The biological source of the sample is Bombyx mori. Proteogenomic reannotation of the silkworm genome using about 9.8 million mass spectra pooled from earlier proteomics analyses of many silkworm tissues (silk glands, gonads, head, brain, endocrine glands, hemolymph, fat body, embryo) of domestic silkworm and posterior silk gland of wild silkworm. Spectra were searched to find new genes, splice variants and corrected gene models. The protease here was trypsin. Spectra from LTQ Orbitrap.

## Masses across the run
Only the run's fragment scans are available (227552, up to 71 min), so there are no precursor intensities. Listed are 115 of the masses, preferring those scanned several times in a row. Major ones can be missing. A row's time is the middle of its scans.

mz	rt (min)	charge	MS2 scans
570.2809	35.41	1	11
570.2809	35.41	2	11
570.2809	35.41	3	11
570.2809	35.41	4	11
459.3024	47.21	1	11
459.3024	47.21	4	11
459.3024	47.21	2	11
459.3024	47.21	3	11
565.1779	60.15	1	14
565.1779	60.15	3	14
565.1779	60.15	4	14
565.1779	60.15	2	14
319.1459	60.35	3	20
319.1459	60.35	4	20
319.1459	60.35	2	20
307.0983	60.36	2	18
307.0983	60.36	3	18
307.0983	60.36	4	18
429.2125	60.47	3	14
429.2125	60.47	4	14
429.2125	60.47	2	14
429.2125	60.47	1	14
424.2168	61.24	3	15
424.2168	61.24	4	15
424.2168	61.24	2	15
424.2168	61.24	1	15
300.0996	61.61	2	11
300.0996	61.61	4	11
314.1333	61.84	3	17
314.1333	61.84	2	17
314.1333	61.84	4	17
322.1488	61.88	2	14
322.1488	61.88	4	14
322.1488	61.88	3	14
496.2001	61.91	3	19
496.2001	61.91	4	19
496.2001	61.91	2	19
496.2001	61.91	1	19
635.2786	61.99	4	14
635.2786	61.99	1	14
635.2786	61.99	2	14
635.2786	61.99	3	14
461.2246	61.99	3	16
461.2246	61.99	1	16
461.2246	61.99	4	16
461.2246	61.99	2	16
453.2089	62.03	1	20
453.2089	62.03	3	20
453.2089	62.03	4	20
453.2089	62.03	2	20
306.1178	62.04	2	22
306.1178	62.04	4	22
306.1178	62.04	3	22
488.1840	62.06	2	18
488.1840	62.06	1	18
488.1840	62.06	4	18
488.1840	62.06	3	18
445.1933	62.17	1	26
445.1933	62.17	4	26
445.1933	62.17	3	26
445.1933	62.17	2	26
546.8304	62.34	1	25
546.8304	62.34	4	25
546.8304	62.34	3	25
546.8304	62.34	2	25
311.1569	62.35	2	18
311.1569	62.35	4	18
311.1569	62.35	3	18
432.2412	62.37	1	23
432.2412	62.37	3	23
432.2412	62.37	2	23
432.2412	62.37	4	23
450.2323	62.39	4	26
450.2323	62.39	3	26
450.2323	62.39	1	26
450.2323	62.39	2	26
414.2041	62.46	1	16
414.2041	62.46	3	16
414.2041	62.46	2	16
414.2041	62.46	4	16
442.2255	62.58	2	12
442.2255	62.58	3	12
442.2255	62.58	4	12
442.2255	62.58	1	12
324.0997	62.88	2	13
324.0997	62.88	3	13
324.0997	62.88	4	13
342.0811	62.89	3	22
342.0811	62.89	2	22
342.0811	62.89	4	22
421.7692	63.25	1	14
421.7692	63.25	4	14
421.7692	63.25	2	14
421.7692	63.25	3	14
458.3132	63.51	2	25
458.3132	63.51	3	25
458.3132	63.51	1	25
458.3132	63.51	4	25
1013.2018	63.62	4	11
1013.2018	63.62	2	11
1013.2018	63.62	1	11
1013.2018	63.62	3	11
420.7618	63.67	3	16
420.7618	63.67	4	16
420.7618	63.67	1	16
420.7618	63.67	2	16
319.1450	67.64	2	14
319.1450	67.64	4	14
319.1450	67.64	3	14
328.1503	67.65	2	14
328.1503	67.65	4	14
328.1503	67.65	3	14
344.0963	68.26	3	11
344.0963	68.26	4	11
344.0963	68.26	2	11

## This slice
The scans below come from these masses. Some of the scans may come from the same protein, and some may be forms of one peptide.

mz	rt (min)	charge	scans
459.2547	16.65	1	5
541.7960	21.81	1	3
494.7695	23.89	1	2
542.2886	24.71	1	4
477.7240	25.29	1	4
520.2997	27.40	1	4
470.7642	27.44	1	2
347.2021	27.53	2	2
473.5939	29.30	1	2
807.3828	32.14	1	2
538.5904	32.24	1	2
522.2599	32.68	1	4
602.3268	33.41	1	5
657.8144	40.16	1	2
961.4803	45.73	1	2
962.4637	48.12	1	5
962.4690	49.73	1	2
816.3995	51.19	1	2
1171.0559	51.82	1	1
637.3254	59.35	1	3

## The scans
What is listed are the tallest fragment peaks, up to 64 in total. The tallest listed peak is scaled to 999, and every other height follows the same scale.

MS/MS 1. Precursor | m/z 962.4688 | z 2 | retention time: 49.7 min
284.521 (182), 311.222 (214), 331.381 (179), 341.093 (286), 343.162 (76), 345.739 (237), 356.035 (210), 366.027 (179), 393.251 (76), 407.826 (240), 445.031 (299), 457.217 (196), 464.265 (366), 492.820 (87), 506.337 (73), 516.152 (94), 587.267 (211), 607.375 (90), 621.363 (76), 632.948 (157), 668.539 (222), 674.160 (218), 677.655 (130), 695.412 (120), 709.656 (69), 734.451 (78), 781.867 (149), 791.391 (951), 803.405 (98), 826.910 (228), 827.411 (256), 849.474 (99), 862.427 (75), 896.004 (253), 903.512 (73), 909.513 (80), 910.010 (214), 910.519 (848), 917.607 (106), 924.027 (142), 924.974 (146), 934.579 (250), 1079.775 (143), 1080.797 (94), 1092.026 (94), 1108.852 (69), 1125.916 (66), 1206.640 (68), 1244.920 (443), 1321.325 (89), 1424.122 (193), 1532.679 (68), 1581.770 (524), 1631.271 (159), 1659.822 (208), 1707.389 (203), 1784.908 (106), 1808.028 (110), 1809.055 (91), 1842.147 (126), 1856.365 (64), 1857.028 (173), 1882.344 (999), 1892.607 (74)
Fragment annotation:
343.162: b4
393.251: y3
506.337: y4
621.363: y5
734.451: y6
791.391: y13(2+)
826.910: y14(2+)
827.411: y14(2+) 13C
849.474: y7
862.427: y15(2+)
1206.640: y10
1581.770: y13
Assignment: AEAAPYN(+0.98)N(+0.98)ELDLDIFVK
ID confidence: 95%
From: Apolipophorins (A0A8R2AHC4)

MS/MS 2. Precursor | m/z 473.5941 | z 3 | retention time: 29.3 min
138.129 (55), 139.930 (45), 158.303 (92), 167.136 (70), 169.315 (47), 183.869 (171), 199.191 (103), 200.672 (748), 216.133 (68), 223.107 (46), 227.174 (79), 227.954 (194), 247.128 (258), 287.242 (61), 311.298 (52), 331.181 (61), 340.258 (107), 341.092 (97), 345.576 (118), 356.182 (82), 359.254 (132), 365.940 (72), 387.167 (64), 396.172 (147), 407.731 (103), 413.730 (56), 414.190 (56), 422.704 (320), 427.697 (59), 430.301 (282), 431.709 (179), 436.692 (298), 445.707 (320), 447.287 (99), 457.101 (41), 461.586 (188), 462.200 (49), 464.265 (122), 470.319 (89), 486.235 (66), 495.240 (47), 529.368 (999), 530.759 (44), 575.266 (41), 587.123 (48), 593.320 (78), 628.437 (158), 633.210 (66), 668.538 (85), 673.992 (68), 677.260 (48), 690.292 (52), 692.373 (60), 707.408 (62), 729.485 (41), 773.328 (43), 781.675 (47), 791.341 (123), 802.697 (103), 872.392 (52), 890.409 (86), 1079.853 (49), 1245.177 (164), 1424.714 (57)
Fragment annotation:
216.133: b2
387.167: b7-H2O(2+)
396.172: b7(2+)
430.301: y4
445.707: b8(2+)
486.235: b9-H2O(2+)
495.240: b9(2+)
529.368: y5
530.759: b10(2+)
575.266: b5
593.320: y11-H2O(2+)
628.437: y6
690.292: b6
729.485: y7
773.328: b7-H2O
791.341: b7
872.392: b8-H2O
890.409: b8
Assignment: SKTEEDTVVAVLK
ID confidence: 99%
From: Apolipophorins (A0A8R2AHC4)

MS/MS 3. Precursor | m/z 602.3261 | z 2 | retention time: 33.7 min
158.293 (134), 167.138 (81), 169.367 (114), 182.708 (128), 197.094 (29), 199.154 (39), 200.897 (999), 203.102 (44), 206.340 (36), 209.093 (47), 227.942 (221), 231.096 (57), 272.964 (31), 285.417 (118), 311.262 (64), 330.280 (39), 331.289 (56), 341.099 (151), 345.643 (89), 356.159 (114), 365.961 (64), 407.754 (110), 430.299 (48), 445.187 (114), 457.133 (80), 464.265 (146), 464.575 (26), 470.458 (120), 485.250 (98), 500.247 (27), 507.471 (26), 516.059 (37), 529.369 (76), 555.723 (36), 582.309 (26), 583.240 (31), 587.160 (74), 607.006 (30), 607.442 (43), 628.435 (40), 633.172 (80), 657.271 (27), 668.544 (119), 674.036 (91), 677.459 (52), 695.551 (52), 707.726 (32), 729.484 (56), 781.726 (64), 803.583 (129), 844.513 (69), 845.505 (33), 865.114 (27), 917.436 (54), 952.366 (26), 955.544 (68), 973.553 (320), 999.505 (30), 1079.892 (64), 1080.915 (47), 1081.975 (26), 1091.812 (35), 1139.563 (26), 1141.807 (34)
Against scan 2, the neutral mass is about 215.12 Da lighter. The peaks in common include that scan's y4, y5, y6 and y7.
Fragment annotation:
203.102: a2
231.096: b2
430.299: y4
529.369: y5
628.435: y6
657.271: b6-H2O
729.484: y7
844.513: y8
955.544: y9-H2O
973.553: y9
Assignment: TEEDTVVAVLK
ID confidence: 90%
From: Apolipophorins (A0A8R2AHC4)

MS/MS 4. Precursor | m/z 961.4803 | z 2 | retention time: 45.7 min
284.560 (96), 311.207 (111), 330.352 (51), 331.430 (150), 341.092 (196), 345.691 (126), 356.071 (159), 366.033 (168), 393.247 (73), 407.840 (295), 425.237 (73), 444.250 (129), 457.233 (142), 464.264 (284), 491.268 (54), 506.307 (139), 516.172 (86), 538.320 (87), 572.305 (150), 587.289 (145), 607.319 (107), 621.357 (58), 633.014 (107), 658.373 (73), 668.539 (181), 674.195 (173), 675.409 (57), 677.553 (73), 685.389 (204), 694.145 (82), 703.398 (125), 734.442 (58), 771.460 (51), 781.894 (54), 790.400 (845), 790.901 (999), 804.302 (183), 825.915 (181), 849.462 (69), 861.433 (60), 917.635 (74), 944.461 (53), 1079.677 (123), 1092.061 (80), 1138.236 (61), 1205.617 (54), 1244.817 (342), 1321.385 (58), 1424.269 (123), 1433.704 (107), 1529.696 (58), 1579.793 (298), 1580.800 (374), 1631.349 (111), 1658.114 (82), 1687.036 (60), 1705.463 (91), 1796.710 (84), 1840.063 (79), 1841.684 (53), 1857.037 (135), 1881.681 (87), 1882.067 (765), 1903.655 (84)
Relative to scan 1, this peptide measures about 1.98 Da lighter. Recurring here: scan 1's y3, y5, y6 and y7. Shifted by that mass, divided by the ion's charge: that scan's y13 to 1579.793, y13(2+) to 790.400, y14(2+) to 825.915, y15(2+) to 861.433.
Fragment annotation:
393.247: y3
621.357: y5
734.442: y6
781.894: y13-NH3(2+)
790.400: y13(2+)
790.901: y13(2+) 13C
825.915: y14(2+)
849.462: y7
861.433: y15(2+)
1205.617: y10
1529.696: b14
1579.793: y13
1580.800: y13 13C
Assignment: AEAAPYNNELDLDIFVK
ID confidence: 90%
From: Apolipophorins (A0A8R2AHC4)

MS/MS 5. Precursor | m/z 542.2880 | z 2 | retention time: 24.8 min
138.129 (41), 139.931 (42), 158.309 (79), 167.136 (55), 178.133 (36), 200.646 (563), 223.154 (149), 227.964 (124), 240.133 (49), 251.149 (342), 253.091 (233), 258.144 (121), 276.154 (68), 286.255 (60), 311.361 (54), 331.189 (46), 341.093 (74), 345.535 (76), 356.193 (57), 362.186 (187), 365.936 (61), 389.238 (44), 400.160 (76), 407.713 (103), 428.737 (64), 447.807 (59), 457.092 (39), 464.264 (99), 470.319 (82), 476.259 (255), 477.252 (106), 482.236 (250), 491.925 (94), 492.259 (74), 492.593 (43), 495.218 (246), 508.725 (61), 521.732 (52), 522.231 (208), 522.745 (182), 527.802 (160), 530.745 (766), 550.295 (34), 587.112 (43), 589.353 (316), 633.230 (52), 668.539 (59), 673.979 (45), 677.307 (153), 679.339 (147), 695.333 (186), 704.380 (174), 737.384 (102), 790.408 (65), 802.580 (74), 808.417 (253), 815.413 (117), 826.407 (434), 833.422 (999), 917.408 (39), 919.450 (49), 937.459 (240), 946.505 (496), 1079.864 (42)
Fragment annotation:
223.154: a2
251.149: b2
258.144: y2-H2O
276.154: y2
389.238: y3
495.218: b4
589.353: y5
695.333: b6
704.380: y6
790.408: b7-H2O
808.417: b7
815.413: y7-H2O
833.422: y7
919.450: b8-H2O
937.459: b8
946.505: y8
Assignment: HLEN(+0.98)SLIEK
ID confidence: 99%
From: Apolipophorins (A0A8R2AHC4)

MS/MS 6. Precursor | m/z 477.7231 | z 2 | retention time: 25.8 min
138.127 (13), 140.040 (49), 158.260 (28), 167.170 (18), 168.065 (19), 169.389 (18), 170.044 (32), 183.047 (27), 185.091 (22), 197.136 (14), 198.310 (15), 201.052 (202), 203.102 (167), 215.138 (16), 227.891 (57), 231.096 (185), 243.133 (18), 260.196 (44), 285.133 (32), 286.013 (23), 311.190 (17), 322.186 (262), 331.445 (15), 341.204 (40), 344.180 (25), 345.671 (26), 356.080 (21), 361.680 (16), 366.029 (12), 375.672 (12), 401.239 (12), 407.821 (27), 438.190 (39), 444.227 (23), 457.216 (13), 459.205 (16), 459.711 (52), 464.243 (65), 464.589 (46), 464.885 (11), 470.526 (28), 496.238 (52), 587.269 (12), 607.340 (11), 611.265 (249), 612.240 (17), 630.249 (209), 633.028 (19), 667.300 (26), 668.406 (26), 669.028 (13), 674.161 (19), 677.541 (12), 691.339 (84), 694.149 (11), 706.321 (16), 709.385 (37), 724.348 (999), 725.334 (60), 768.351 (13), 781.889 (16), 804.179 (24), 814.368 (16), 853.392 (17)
Fragment annotation:
203.102: a2
215.138: int EI-CO
231.096: b2
243.133: int EI
344.180: b3
459.205: b4
496.238: y4
611.265: y5
724.348: y6
853.392: y7
Assignment: TEIDSFDK
ID confidence: 95%
From: Apolipophorins (A0A8R2AHC4)

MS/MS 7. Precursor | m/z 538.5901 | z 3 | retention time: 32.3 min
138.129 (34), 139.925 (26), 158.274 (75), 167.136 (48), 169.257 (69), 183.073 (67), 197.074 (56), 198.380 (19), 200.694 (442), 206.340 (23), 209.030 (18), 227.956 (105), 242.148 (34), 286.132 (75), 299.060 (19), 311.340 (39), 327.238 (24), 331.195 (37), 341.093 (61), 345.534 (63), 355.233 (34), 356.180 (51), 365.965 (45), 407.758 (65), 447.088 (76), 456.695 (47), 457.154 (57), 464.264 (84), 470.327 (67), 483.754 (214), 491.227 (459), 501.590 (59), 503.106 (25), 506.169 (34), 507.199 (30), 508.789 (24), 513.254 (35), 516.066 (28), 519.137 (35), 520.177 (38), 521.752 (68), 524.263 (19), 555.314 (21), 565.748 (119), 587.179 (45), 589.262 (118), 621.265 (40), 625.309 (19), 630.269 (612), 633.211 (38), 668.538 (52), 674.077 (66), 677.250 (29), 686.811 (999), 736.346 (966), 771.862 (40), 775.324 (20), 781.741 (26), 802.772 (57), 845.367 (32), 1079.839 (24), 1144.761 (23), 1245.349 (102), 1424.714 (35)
Fragment annotation:
242.148: b3
286.132: y5-H2O(2+)
327.238: a4
331.195: y3
355.233: b4
456.695: y8(2+)
513.254: b10(2+)
555.314: b6
565.748: y10(2+)
589.262: y5
621.265: y11-H2O(2+)
630.269: y11(2+)
686.811: y12(2+)
736.346: y13(2+)
771.862: y14(2+)
775.324: y7
Assignment: AAVLEAFHADPC[+58.0055]SPK
ID confidence: 90%
From: Apolipophorins (A0A8R2AHC4)

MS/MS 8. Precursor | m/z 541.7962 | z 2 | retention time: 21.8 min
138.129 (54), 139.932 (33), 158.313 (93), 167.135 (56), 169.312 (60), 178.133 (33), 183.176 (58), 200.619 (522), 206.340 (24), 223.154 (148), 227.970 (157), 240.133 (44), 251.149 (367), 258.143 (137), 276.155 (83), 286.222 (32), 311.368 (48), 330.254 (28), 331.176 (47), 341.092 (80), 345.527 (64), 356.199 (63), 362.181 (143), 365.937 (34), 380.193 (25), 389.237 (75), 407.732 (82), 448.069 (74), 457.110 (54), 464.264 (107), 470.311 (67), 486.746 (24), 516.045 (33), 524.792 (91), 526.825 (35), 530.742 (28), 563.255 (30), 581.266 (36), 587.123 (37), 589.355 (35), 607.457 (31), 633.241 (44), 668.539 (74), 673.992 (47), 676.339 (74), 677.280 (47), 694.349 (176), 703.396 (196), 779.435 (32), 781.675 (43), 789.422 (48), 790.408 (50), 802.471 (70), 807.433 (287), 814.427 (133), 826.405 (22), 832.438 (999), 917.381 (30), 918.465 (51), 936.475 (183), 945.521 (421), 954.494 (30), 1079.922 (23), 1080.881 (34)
Compared with scan 5, this peptide measures about 0.98 Da lighter. Shared peaks include that scan's b2, y2, y3 and y5. Shifted by that mass: that scan's b6 to 694.349, b7 to 807.433, b8 to 936.475, y6 to 703.396, y7 to 832.438.
Fragment annotation:
223.154: a2
251.149: b2
258.143: y2-H2O
276.155: y2
362.181: b3-H2O
380.193: b3
389.237: y3
464.264: y8-H2O(2+)
563.255: b5-H2O
581.266: b5
589.355: y5
676.339: b6-H2O
694.349: b6
703.396: y6
779.435: a7
789.422: b7-H2O
790.408: b7-NH3
807.433: b7
814.427: y7-H2O
832.438: y7
918.465: b8-H2O
936.475: b8
945.521: y8
Assignment: HLENSLIEK
ID confidence: 99%
From: Apolipophorins (A0A8R2AHC4)

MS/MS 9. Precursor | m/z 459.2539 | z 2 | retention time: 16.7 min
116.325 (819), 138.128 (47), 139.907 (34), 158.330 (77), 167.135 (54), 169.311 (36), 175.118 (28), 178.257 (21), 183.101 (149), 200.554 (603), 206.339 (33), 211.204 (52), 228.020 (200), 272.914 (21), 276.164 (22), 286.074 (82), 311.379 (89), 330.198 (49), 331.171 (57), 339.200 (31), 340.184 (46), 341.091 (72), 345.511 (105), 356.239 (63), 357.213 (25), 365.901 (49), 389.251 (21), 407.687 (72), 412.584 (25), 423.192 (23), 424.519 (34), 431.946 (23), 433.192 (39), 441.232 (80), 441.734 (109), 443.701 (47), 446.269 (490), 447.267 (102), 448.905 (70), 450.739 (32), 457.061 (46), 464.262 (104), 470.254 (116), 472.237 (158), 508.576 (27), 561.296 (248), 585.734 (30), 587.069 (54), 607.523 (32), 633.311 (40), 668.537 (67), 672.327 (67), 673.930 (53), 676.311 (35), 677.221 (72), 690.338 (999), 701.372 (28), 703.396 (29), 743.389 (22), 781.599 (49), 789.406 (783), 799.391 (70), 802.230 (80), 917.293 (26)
Fragment annotation:
175.118: y1
276.164: y2
339.200: b3-H2O
340.184: b3-NH3
357.213: b3
389.251: y3
446.269: y4
450.739: p-NH3(2+)
472.237: b4
561.296: y5
672.327: y6-H2O
690.338: y6
743.389: b7
789.406: y7
Assignment: KVEDGLTR
ID confidence: 99%
From: Apolipophorins (A0A8R2AHC4)

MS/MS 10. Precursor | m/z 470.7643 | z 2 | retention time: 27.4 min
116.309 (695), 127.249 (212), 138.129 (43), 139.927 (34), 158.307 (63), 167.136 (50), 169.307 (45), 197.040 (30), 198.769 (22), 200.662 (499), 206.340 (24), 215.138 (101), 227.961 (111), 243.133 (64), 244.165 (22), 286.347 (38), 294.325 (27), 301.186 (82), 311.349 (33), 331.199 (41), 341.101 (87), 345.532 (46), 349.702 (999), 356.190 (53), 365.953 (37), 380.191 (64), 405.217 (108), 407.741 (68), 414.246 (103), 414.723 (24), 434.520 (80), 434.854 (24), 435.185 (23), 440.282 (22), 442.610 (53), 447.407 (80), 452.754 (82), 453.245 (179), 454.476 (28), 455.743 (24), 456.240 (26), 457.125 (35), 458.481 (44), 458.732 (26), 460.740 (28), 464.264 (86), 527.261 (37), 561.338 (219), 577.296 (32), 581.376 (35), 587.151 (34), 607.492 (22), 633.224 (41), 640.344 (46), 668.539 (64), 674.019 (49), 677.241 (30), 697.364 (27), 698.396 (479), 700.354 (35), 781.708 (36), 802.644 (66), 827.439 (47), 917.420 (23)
Fragment annotation:
215.138: a2
243.133: b2
244.165: y2
301.186: y3
349.702: y6(2+)
380.191: b3
405.217: y7-H2O(2+)
527.261: b4
561.338: y5
640.344: b5
697.364: b6
698.396: y6
827.439: y7
Assignment: LEHFLGPK
ID confidence: 98%
From: Apolipophorins (A0A8R2AHC4)

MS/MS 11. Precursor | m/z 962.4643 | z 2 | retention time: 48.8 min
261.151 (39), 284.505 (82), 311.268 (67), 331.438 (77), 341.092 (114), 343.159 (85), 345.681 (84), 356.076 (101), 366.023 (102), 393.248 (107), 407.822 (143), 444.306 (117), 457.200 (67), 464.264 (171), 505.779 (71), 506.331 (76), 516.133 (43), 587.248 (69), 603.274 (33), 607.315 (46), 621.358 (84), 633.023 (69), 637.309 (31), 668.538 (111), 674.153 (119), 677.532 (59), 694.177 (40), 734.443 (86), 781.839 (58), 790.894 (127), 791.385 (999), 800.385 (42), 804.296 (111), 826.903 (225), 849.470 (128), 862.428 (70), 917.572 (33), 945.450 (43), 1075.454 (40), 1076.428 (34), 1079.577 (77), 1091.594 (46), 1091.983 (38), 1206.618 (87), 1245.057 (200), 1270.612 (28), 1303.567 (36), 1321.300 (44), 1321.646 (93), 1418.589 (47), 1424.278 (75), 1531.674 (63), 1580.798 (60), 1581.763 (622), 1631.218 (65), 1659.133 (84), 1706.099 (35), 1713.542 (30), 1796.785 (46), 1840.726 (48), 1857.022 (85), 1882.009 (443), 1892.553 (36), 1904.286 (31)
Same precursor as scan 1. Recurring here: scan 1's y5, y6, y7, y10, y13, y13(2+), y14(2+) and y15(2+).
Fragment annotation:
343.159: b4
393.248: y3
506.331: y4
603.274: b6
621.358: y5
734.443: y6
791.385: y13(2+)
826.903: y14(2+)
849.470: y7
862.428: y15(2+)
1075.454: b10
1091.594: y9
1206.618: y10
1303.567: b12
1321.646: y11
1418.589: b13
1531.674: b14
1581.763: y13
Assignment: AEAAPYN(+0.98)N(+0.98)ELDLDIFVK
ID confidence: 99%
From: Apolipophorins (A0A8R2AHC4)

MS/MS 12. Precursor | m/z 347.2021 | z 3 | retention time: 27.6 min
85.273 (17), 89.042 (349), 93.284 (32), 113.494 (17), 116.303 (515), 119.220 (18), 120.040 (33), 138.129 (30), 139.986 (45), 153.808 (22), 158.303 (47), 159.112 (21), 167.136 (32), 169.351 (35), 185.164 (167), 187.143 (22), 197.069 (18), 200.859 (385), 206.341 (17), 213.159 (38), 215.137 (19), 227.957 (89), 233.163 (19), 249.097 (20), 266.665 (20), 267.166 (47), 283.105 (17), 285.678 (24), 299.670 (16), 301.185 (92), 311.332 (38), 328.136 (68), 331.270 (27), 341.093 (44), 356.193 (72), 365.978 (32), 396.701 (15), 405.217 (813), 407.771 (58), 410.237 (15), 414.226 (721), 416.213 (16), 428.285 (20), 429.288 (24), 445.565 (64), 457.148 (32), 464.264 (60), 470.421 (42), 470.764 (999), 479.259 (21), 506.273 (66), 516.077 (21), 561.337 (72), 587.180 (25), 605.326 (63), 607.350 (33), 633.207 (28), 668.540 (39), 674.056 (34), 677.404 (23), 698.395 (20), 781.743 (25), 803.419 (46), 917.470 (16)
Compared with scan 10, this peptide measures about 99.07 Da heavier. Shared peaks include that scan's y3, y5 and y6. Moved by the same mass: scan 10's b3 to 479.259 (b4 here).
Fragment annotation:
185.164: a2
213.159: b2
301.185: y3
405.217: y7-H2O(2+)
414.226: y7(2+)
470.764: y8(2+)
479.259: b4
561.337: y5
698.395: y6
Assignment: VLEHFLGPK
ID confidence: 85%
From: Apolipophorins (A0A8R2AHC4)

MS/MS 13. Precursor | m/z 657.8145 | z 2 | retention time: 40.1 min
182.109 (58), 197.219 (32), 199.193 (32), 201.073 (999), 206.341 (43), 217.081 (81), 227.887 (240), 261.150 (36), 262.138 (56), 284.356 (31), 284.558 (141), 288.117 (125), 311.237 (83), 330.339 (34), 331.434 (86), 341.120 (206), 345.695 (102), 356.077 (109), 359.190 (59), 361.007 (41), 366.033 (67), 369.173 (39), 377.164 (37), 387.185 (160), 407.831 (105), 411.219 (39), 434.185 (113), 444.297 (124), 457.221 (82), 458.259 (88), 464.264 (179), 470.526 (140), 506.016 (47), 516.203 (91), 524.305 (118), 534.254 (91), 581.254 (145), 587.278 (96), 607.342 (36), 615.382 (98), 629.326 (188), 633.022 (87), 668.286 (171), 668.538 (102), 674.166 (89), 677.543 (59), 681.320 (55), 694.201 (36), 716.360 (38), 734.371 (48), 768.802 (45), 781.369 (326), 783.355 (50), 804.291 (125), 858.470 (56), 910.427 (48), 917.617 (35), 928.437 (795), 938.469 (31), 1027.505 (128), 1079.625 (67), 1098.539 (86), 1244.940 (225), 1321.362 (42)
Fragment annotation:
217.081: b2
262.138: y2
288.117: b3
359.190: a4
369.173: b4-H2O
377.164: y3
387.185: b4
434.185: y4
534.254: b5
581.254: y5
629.326: b6-H2O
668.286: y6
716.360: b7-H2O
734.371: b7
781.369: y7
910.427: y8-H2O
928.437: y8
1027.505: y9
1098.539: y10
Assignment: TDAVFLSFGDDK
ID confidence: 99%
From: Apolipophorins (A0A8R2AHC4)

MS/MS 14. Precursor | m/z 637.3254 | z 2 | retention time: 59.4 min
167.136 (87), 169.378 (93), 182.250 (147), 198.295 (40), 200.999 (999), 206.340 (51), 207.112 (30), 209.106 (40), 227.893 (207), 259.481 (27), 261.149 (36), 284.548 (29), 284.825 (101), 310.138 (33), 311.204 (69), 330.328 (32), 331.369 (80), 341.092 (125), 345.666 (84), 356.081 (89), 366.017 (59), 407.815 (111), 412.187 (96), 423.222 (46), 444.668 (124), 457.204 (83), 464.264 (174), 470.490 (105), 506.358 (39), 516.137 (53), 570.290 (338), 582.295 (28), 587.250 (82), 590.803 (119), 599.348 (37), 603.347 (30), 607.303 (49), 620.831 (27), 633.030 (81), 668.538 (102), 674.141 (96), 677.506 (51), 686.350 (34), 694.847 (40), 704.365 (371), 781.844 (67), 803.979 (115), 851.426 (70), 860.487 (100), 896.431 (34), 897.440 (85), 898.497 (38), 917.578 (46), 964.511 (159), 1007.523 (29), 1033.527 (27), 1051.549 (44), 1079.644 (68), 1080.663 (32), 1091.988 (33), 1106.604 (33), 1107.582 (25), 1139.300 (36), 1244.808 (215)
Fragment annotation:
310.138: y3
423.222: y4
570.290: y5
686.350: b7-H2O
704.365: b7
851.426: b8
964.511: b9
1033.527: b10-H2O
1051.549: b10
Assignment: LFGTDAVFLSFG
ID confidence: 70%
From: Apolipophorins (A0A8R2AHC4), if the peptide is right

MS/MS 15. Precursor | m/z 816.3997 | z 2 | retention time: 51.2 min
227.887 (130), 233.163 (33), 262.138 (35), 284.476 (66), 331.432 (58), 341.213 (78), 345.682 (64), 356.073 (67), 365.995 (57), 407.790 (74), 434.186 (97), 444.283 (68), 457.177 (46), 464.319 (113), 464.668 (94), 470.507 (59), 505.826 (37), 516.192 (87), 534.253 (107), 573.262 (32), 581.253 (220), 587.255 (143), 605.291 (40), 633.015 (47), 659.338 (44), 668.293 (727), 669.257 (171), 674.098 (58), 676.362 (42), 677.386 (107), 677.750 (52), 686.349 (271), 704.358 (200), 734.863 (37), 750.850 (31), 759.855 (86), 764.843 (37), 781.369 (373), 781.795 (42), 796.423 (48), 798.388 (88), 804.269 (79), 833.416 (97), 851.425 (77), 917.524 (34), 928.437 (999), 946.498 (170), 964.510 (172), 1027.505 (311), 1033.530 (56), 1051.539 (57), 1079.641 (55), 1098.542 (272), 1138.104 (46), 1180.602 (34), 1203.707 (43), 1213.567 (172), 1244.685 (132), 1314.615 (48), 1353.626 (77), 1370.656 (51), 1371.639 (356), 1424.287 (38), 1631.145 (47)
Against scan 13, the neutral mass is about 317.17 Da heavier. Recurring here: that scan's y2, y4, y5, y7, y8, y9 and y10. Shifted by that mass: scan 13's b2 to 534.253 (b5 here), b3 to 605.291 (b6 here), b4 to 704.358 (b7 here), b5 to 851.425 (b8 here), b7 to 1051.539 (b10 here).
Fragment annotation:
233.163: a2
262.138: y2
434.186: y4
534.253: b5
581.253: y5
605.291: b6
676.362: a7
686.349: b7-H2O
704.358: b7
750.850: y14-H2O(2+)
759.855: y14(2+)
781.369: y7
833.416: b8-H2O
851.425: b8
928.437: y8
946.498: b9-H2O
964.510: b9
1027.505: y9
1033.530: b10-H2O
1051.539: b10
1098.542: y10
1180.602: b11-H2O
1213.567: y11
1314.615: y12
1353.626: y13-H2O
1370.656: b13
1371.639: y13
Assignment: LFGTDAVFLSFGDDK
ID confidence: 99%
From: Apolipophorins (A0A8R2AHC4)

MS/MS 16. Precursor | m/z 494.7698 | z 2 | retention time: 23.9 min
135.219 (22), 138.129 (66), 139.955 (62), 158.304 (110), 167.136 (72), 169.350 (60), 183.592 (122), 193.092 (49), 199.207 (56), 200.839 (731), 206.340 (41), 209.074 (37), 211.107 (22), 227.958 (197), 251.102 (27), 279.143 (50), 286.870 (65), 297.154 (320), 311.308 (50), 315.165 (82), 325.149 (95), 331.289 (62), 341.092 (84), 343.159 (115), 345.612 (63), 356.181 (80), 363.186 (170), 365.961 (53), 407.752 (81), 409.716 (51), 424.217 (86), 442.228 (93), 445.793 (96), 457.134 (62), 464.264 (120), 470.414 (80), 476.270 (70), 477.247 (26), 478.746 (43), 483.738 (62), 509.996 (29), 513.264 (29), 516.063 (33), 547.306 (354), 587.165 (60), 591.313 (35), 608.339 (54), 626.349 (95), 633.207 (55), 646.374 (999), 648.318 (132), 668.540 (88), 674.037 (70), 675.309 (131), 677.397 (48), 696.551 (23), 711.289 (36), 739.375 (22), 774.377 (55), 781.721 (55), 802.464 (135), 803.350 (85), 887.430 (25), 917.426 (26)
Fragment annotation:
315.165: a4
325.149: b4-H2O
343.159: b4
363.186: y3
424.217: b5-H2O
442.228: b5
476.270: y4
513.264: b6
547.306: y5
608.339: b7-H2O
626.349: b7
646.374: y6
802.464: y8
Assignment: ADGVVAISQ(+0.98)K
ID confidence: 98%
From: Apolipophorins (A0A8R2AHC4)

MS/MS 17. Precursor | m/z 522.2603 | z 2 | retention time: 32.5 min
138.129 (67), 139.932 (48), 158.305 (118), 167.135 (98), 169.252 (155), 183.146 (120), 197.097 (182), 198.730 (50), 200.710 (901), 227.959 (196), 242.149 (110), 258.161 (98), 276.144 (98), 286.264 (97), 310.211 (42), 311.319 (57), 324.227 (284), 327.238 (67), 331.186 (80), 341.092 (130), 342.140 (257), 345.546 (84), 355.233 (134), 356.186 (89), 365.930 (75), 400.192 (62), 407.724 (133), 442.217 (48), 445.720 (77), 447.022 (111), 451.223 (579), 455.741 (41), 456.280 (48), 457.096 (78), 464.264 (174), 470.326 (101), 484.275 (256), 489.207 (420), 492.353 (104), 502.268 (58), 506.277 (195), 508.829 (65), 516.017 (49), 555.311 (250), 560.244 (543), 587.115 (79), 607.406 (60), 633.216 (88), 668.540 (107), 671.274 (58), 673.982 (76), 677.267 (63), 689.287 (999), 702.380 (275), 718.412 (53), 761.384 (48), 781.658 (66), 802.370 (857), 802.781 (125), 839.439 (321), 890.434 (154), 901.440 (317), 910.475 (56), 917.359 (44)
Compared with scan 7, the neutral mass is about 570.24 Da lighter. Recurring here: scan 7's b3, b4 and b6. Shifted by that mass, divided by the ion's charge: scan 7's y13(2+) to 451.223 (y8(2+) here).
Fragment annotation:
242.149: b3
327.238: a4
342.140: y3
355.233: b4
442.217: y8-H2O(2+)
451.223: y8(2+)
455.741: b9(2+)
456.280: a5
484.275: b5
489.207: y4
555.311: b6
560.244: y5
671.274: y6-H2O
689.287: y6
702.380: b7
802.370: y7
839.439: b8
901.440: y8
910.475: b9
Assignment: AAVLEAFHAD
ID confidence: 99%
From: Apolipophorins (A0A8R2AHC4)

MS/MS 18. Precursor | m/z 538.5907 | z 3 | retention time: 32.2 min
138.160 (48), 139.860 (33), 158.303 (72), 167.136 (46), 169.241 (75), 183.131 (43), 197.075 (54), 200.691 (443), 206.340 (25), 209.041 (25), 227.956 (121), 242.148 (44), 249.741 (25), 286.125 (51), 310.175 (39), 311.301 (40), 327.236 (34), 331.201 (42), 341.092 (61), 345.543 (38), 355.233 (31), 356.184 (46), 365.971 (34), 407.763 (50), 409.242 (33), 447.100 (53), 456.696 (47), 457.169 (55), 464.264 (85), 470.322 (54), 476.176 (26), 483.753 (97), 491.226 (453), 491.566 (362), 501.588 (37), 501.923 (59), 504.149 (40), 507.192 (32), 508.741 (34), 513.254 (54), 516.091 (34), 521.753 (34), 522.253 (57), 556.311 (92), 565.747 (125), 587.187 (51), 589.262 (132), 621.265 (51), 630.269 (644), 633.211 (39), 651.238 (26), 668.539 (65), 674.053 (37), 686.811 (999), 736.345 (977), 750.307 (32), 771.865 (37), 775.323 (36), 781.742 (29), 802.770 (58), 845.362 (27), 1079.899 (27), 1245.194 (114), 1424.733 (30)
The same precursor as scan 7 and at about the same time. The peaks in common include scan 7's y5, y7, y8(2+), y10(2+), y11(2+), y12(2+), y13(2+) and y14(2+).
Fragment annotation:
242.148: b3
327.236: a4
355.233: b4
456.696: y8(2+)
513.254: b10(2+)
565.747: y10(2+)
589.262: y5
621.265: y11-H2O(2+)
630.269: y11(2+)
686.811: y12(2+)
736.345: y13(2+)
771.865: y14(2+)
775.323: y7
Assignment: AAVLEAFHADPC[+58.0055]SPK
ID confidence: 90%
From: Apolipophorins (A0A8R2AHC4)

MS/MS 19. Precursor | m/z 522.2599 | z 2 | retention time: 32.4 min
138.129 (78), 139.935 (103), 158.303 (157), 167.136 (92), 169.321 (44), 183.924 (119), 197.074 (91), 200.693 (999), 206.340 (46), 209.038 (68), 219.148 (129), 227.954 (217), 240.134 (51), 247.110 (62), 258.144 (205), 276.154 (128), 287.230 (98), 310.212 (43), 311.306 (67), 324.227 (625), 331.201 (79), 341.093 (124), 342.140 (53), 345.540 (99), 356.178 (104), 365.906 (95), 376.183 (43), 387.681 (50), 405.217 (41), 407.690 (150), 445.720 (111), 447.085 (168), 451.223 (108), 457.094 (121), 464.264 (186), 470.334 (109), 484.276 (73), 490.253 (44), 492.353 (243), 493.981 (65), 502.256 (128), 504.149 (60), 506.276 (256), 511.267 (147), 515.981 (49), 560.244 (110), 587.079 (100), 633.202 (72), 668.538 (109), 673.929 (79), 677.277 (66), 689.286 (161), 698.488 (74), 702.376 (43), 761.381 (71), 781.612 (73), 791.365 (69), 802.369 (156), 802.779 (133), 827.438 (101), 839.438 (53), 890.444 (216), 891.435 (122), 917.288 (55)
The same precursor as scan 17 and at about the same time. Shared peaks include that scan's b5, b7, b8, y3, y5, y6, y7 and y8(2+).
Fragment annotation:
342.140: y3
451.223: y8(2+)
484.276: b5
560.244: y5
689.286: y6
702.376: b7
802.369: y7
839.438: b8
Assignment: AAVLEAFHAD
ID confidence: 90%
From: Apolipophorins (A0A8R2AHC4)

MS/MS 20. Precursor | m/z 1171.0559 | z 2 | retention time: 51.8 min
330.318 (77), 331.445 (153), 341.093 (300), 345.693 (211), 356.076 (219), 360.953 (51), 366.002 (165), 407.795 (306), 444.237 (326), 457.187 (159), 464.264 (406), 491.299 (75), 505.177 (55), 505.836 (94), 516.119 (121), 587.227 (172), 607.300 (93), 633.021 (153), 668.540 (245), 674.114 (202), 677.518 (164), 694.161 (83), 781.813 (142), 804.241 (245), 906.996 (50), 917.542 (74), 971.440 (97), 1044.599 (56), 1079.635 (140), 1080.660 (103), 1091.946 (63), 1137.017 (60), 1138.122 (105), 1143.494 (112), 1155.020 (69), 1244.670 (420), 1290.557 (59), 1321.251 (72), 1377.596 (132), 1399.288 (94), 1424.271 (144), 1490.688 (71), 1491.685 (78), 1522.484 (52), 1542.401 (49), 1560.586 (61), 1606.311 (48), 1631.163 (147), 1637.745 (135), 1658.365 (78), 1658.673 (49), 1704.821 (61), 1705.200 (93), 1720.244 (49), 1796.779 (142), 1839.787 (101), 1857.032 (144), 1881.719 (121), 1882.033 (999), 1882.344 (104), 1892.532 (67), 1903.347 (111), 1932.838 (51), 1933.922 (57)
Fragment annotation:
971.440: y8
1143.494: y10
1290.557: y11
1377.596: y12
1490.688: y13
1491.685: y13 13C
1637.745: y14
Assignment: LFGTDAVFLSFGDDKGFDFN(+0.98)K
ID confidence: 30%
From: Apolipophorins (A0A8R2AHC4), if the peptide is right

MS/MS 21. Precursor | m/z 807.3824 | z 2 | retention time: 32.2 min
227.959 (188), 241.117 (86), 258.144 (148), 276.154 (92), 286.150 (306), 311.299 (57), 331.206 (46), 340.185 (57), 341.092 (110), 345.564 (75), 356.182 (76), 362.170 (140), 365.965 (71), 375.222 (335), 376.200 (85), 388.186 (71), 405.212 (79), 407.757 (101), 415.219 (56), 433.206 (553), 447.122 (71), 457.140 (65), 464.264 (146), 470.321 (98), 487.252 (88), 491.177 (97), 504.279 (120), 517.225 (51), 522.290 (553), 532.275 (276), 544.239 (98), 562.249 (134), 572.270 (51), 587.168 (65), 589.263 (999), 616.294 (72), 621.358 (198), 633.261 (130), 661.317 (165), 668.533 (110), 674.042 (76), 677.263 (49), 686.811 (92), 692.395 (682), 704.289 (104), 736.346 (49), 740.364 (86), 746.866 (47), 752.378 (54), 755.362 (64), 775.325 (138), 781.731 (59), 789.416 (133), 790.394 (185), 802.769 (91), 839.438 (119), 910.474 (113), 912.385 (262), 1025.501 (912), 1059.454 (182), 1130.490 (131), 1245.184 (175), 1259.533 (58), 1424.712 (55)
Same neutral mass as scan 18, in a different charge state and at about the same time. The peaks in common include that scan's y5, y7, y12(2+) and y13(2+).
Fragment annotation:
589.263: y5
686.811: y12(2+)
704.289: y6
736.346: y13(2+)
775.325: y7
839.438: b8
910.474: b9
912.385: y8
1025.501: b10
1059.454: y9
1130.490: y10
1259.533: y11
Assignment: AAVLEAFHADPC[+58.0055]SPK
ID confidence: 90%
From: Apolipophorins (A0A8R2AHC4)

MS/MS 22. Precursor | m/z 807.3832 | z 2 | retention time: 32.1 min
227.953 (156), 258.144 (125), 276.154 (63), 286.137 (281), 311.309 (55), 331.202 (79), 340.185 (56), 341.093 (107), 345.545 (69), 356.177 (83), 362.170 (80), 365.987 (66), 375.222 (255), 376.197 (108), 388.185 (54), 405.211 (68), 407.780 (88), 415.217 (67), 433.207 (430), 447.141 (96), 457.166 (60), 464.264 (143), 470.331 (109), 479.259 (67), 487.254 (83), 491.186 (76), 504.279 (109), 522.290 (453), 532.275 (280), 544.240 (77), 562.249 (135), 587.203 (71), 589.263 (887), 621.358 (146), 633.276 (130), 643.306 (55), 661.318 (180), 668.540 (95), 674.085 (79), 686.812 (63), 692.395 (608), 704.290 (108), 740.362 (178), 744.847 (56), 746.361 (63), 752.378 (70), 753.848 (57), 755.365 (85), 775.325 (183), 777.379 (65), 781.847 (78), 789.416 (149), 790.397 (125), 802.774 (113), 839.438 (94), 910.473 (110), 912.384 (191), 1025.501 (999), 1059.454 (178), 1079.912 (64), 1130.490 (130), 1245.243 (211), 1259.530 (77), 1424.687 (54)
The same neutral mass as scan 18, at another charge and at about the same time. Recurring here: scan 18's y5, y7 and y12(2+).
Fragment annotation:
589.263: y5
633.276: b12-H2O(2+)
686.812: y12(2+)
704.290: y6
775.325: y7
839.438: b8
910.473: b9
912.384: y8
1025.501: b10
1059.454: y9
1130.490: y10
1259.530: y11
Assignment: AAVLEAFHADPC[+58.0055]SPK
ID confidence: 90%
From: Apolipophorins (A0A8R2AHC4)

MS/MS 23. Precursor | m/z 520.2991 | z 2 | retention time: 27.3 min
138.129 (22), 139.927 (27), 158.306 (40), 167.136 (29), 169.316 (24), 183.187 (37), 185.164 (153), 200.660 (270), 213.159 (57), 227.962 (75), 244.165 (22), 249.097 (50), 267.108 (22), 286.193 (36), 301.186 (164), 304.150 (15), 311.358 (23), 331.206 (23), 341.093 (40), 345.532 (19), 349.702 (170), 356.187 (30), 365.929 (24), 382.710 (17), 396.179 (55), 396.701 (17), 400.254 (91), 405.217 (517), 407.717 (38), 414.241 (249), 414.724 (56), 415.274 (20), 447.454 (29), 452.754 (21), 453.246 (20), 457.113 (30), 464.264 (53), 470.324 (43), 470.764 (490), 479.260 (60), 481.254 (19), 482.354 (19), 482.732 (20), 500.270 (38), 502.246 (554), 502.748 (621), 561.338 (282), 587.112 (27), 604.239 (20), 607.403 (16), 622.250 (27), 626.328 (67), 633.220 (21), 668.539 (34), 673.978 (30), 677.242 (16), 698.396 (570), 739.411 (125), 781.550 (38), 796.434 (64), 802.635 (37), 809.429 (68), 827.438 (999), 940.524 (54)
The same neutral mass as scan 12, in a different charge state and at about the same time. Recurring here: that scan's b2, b4, y3, y5, y6 and y8(2+).
Fragment annotation:
185.164: a2
213.159: b2
244.165: y2
249.097: int EH-H2O
267.108: int EH
301.186: y3
349.702: y6(2+)
405.217: y7-H2O(2+)
470.764: y8(2+)
479.260: b4
561.338: y5
626.328: b5
698.396: y6
739.411: b6
796.434: b7
809.429: y7-H2O
827.438: y7
940.524: y8
Assignment: VLEHFLGPK
ID confidence: 99%
From: Apolipophorins (A0A8R2AHC4)

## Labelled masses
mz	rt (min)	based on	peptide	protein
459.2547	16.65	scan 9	KVEDGLTR	Apolipophorins (A0A8R2AHC4)
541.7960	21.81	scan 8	HLENSLIEK	Apolipophorins (A0A8R2AHC4)
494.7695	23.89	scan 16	ADGVVAISQ(+0.98)K	Apolipophorins (A0A8R2AHC4)
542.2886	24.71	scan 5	HLEN(+0.98)SLIEK	Apolipophorins (A0A8R2AHC4)
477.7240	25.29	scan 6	TEIDSFDK	Apolipophorins (A0A8R2AHC4)
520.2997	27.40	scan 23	VLEHFLGPK	Apolipophorins (A0A8R2AHC4)
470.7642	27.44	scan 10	LEHFLGPK	Apolipophorins (A0A8R2AHC4)
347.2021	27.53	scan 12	VLEHFLGPK	Apolipophorins (A0A8R2AHC4)
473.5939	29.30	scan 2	SKTEEDTVVAVLK	Apolipophorins (A0A8R2AHC4)
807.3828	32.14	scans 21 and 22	AAVLEAFHADPC[+58.0055]SPK	Apolipophorins (A0A8R2AHC4)
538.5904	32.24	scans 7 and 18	AAVLEAFHADPC[+58.0055]SPK	Apolipophorins (A0A8R2AHC4)
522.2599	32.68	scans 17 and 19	AAVLEAFHAD	Apolipophorins (A0A8R2AHC4)
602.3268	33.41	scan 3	TEEDTVVAVLK	Apolipophorins (A0A8R2AHC4)
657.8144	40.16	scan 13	TDAVFLSFGDDK	Apolipophorins (A0A8R2AHC4)
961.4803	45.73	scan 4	AEAAPYNNELDLDIFVK	Apolipophorins (A0A8R2AHC4)
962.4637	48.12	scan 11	AEAAPYN(+0.98)N(+0.98)ELDLDIFVK	Apolipophorins (A0A8R2AHC4)
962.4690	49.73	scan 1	AEAAPYN(+0.98)N(+0.98)ELDLDIFVK	Apolipophorins (A0A8R2AHC4)
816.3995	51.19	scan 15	LFGTDAVFLSFGDDK	Apolipophorins (A0A8R2AHC4)
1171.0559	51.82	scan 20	LFGTDAVFLSFGDDKGFDFN(+0.98)K (only a guess)	Apolipophorins (A0A8R2AHC4), if the peptide is right
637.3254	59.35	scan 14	LFGTDAVFLSFG (uncertain)	Apolipophorins (A0A8R2AHC4), if the peptide is right

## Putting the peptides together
- Scans 1, 2, 3, 4, 5, 6, 7, 8, 9, 10, 11, 12, 13, 15, 16, 17, 18, 19, 21, 22 and 23: 13 peptides of Apolipophorins (A0A8R2AHC4). These scans cover residues 435-444, 455-467, 474-482, 498-512, 667-675, 700-707, 714-721 and 725-756 of its 3317 residues. Scans 14 and 20 may belong here too.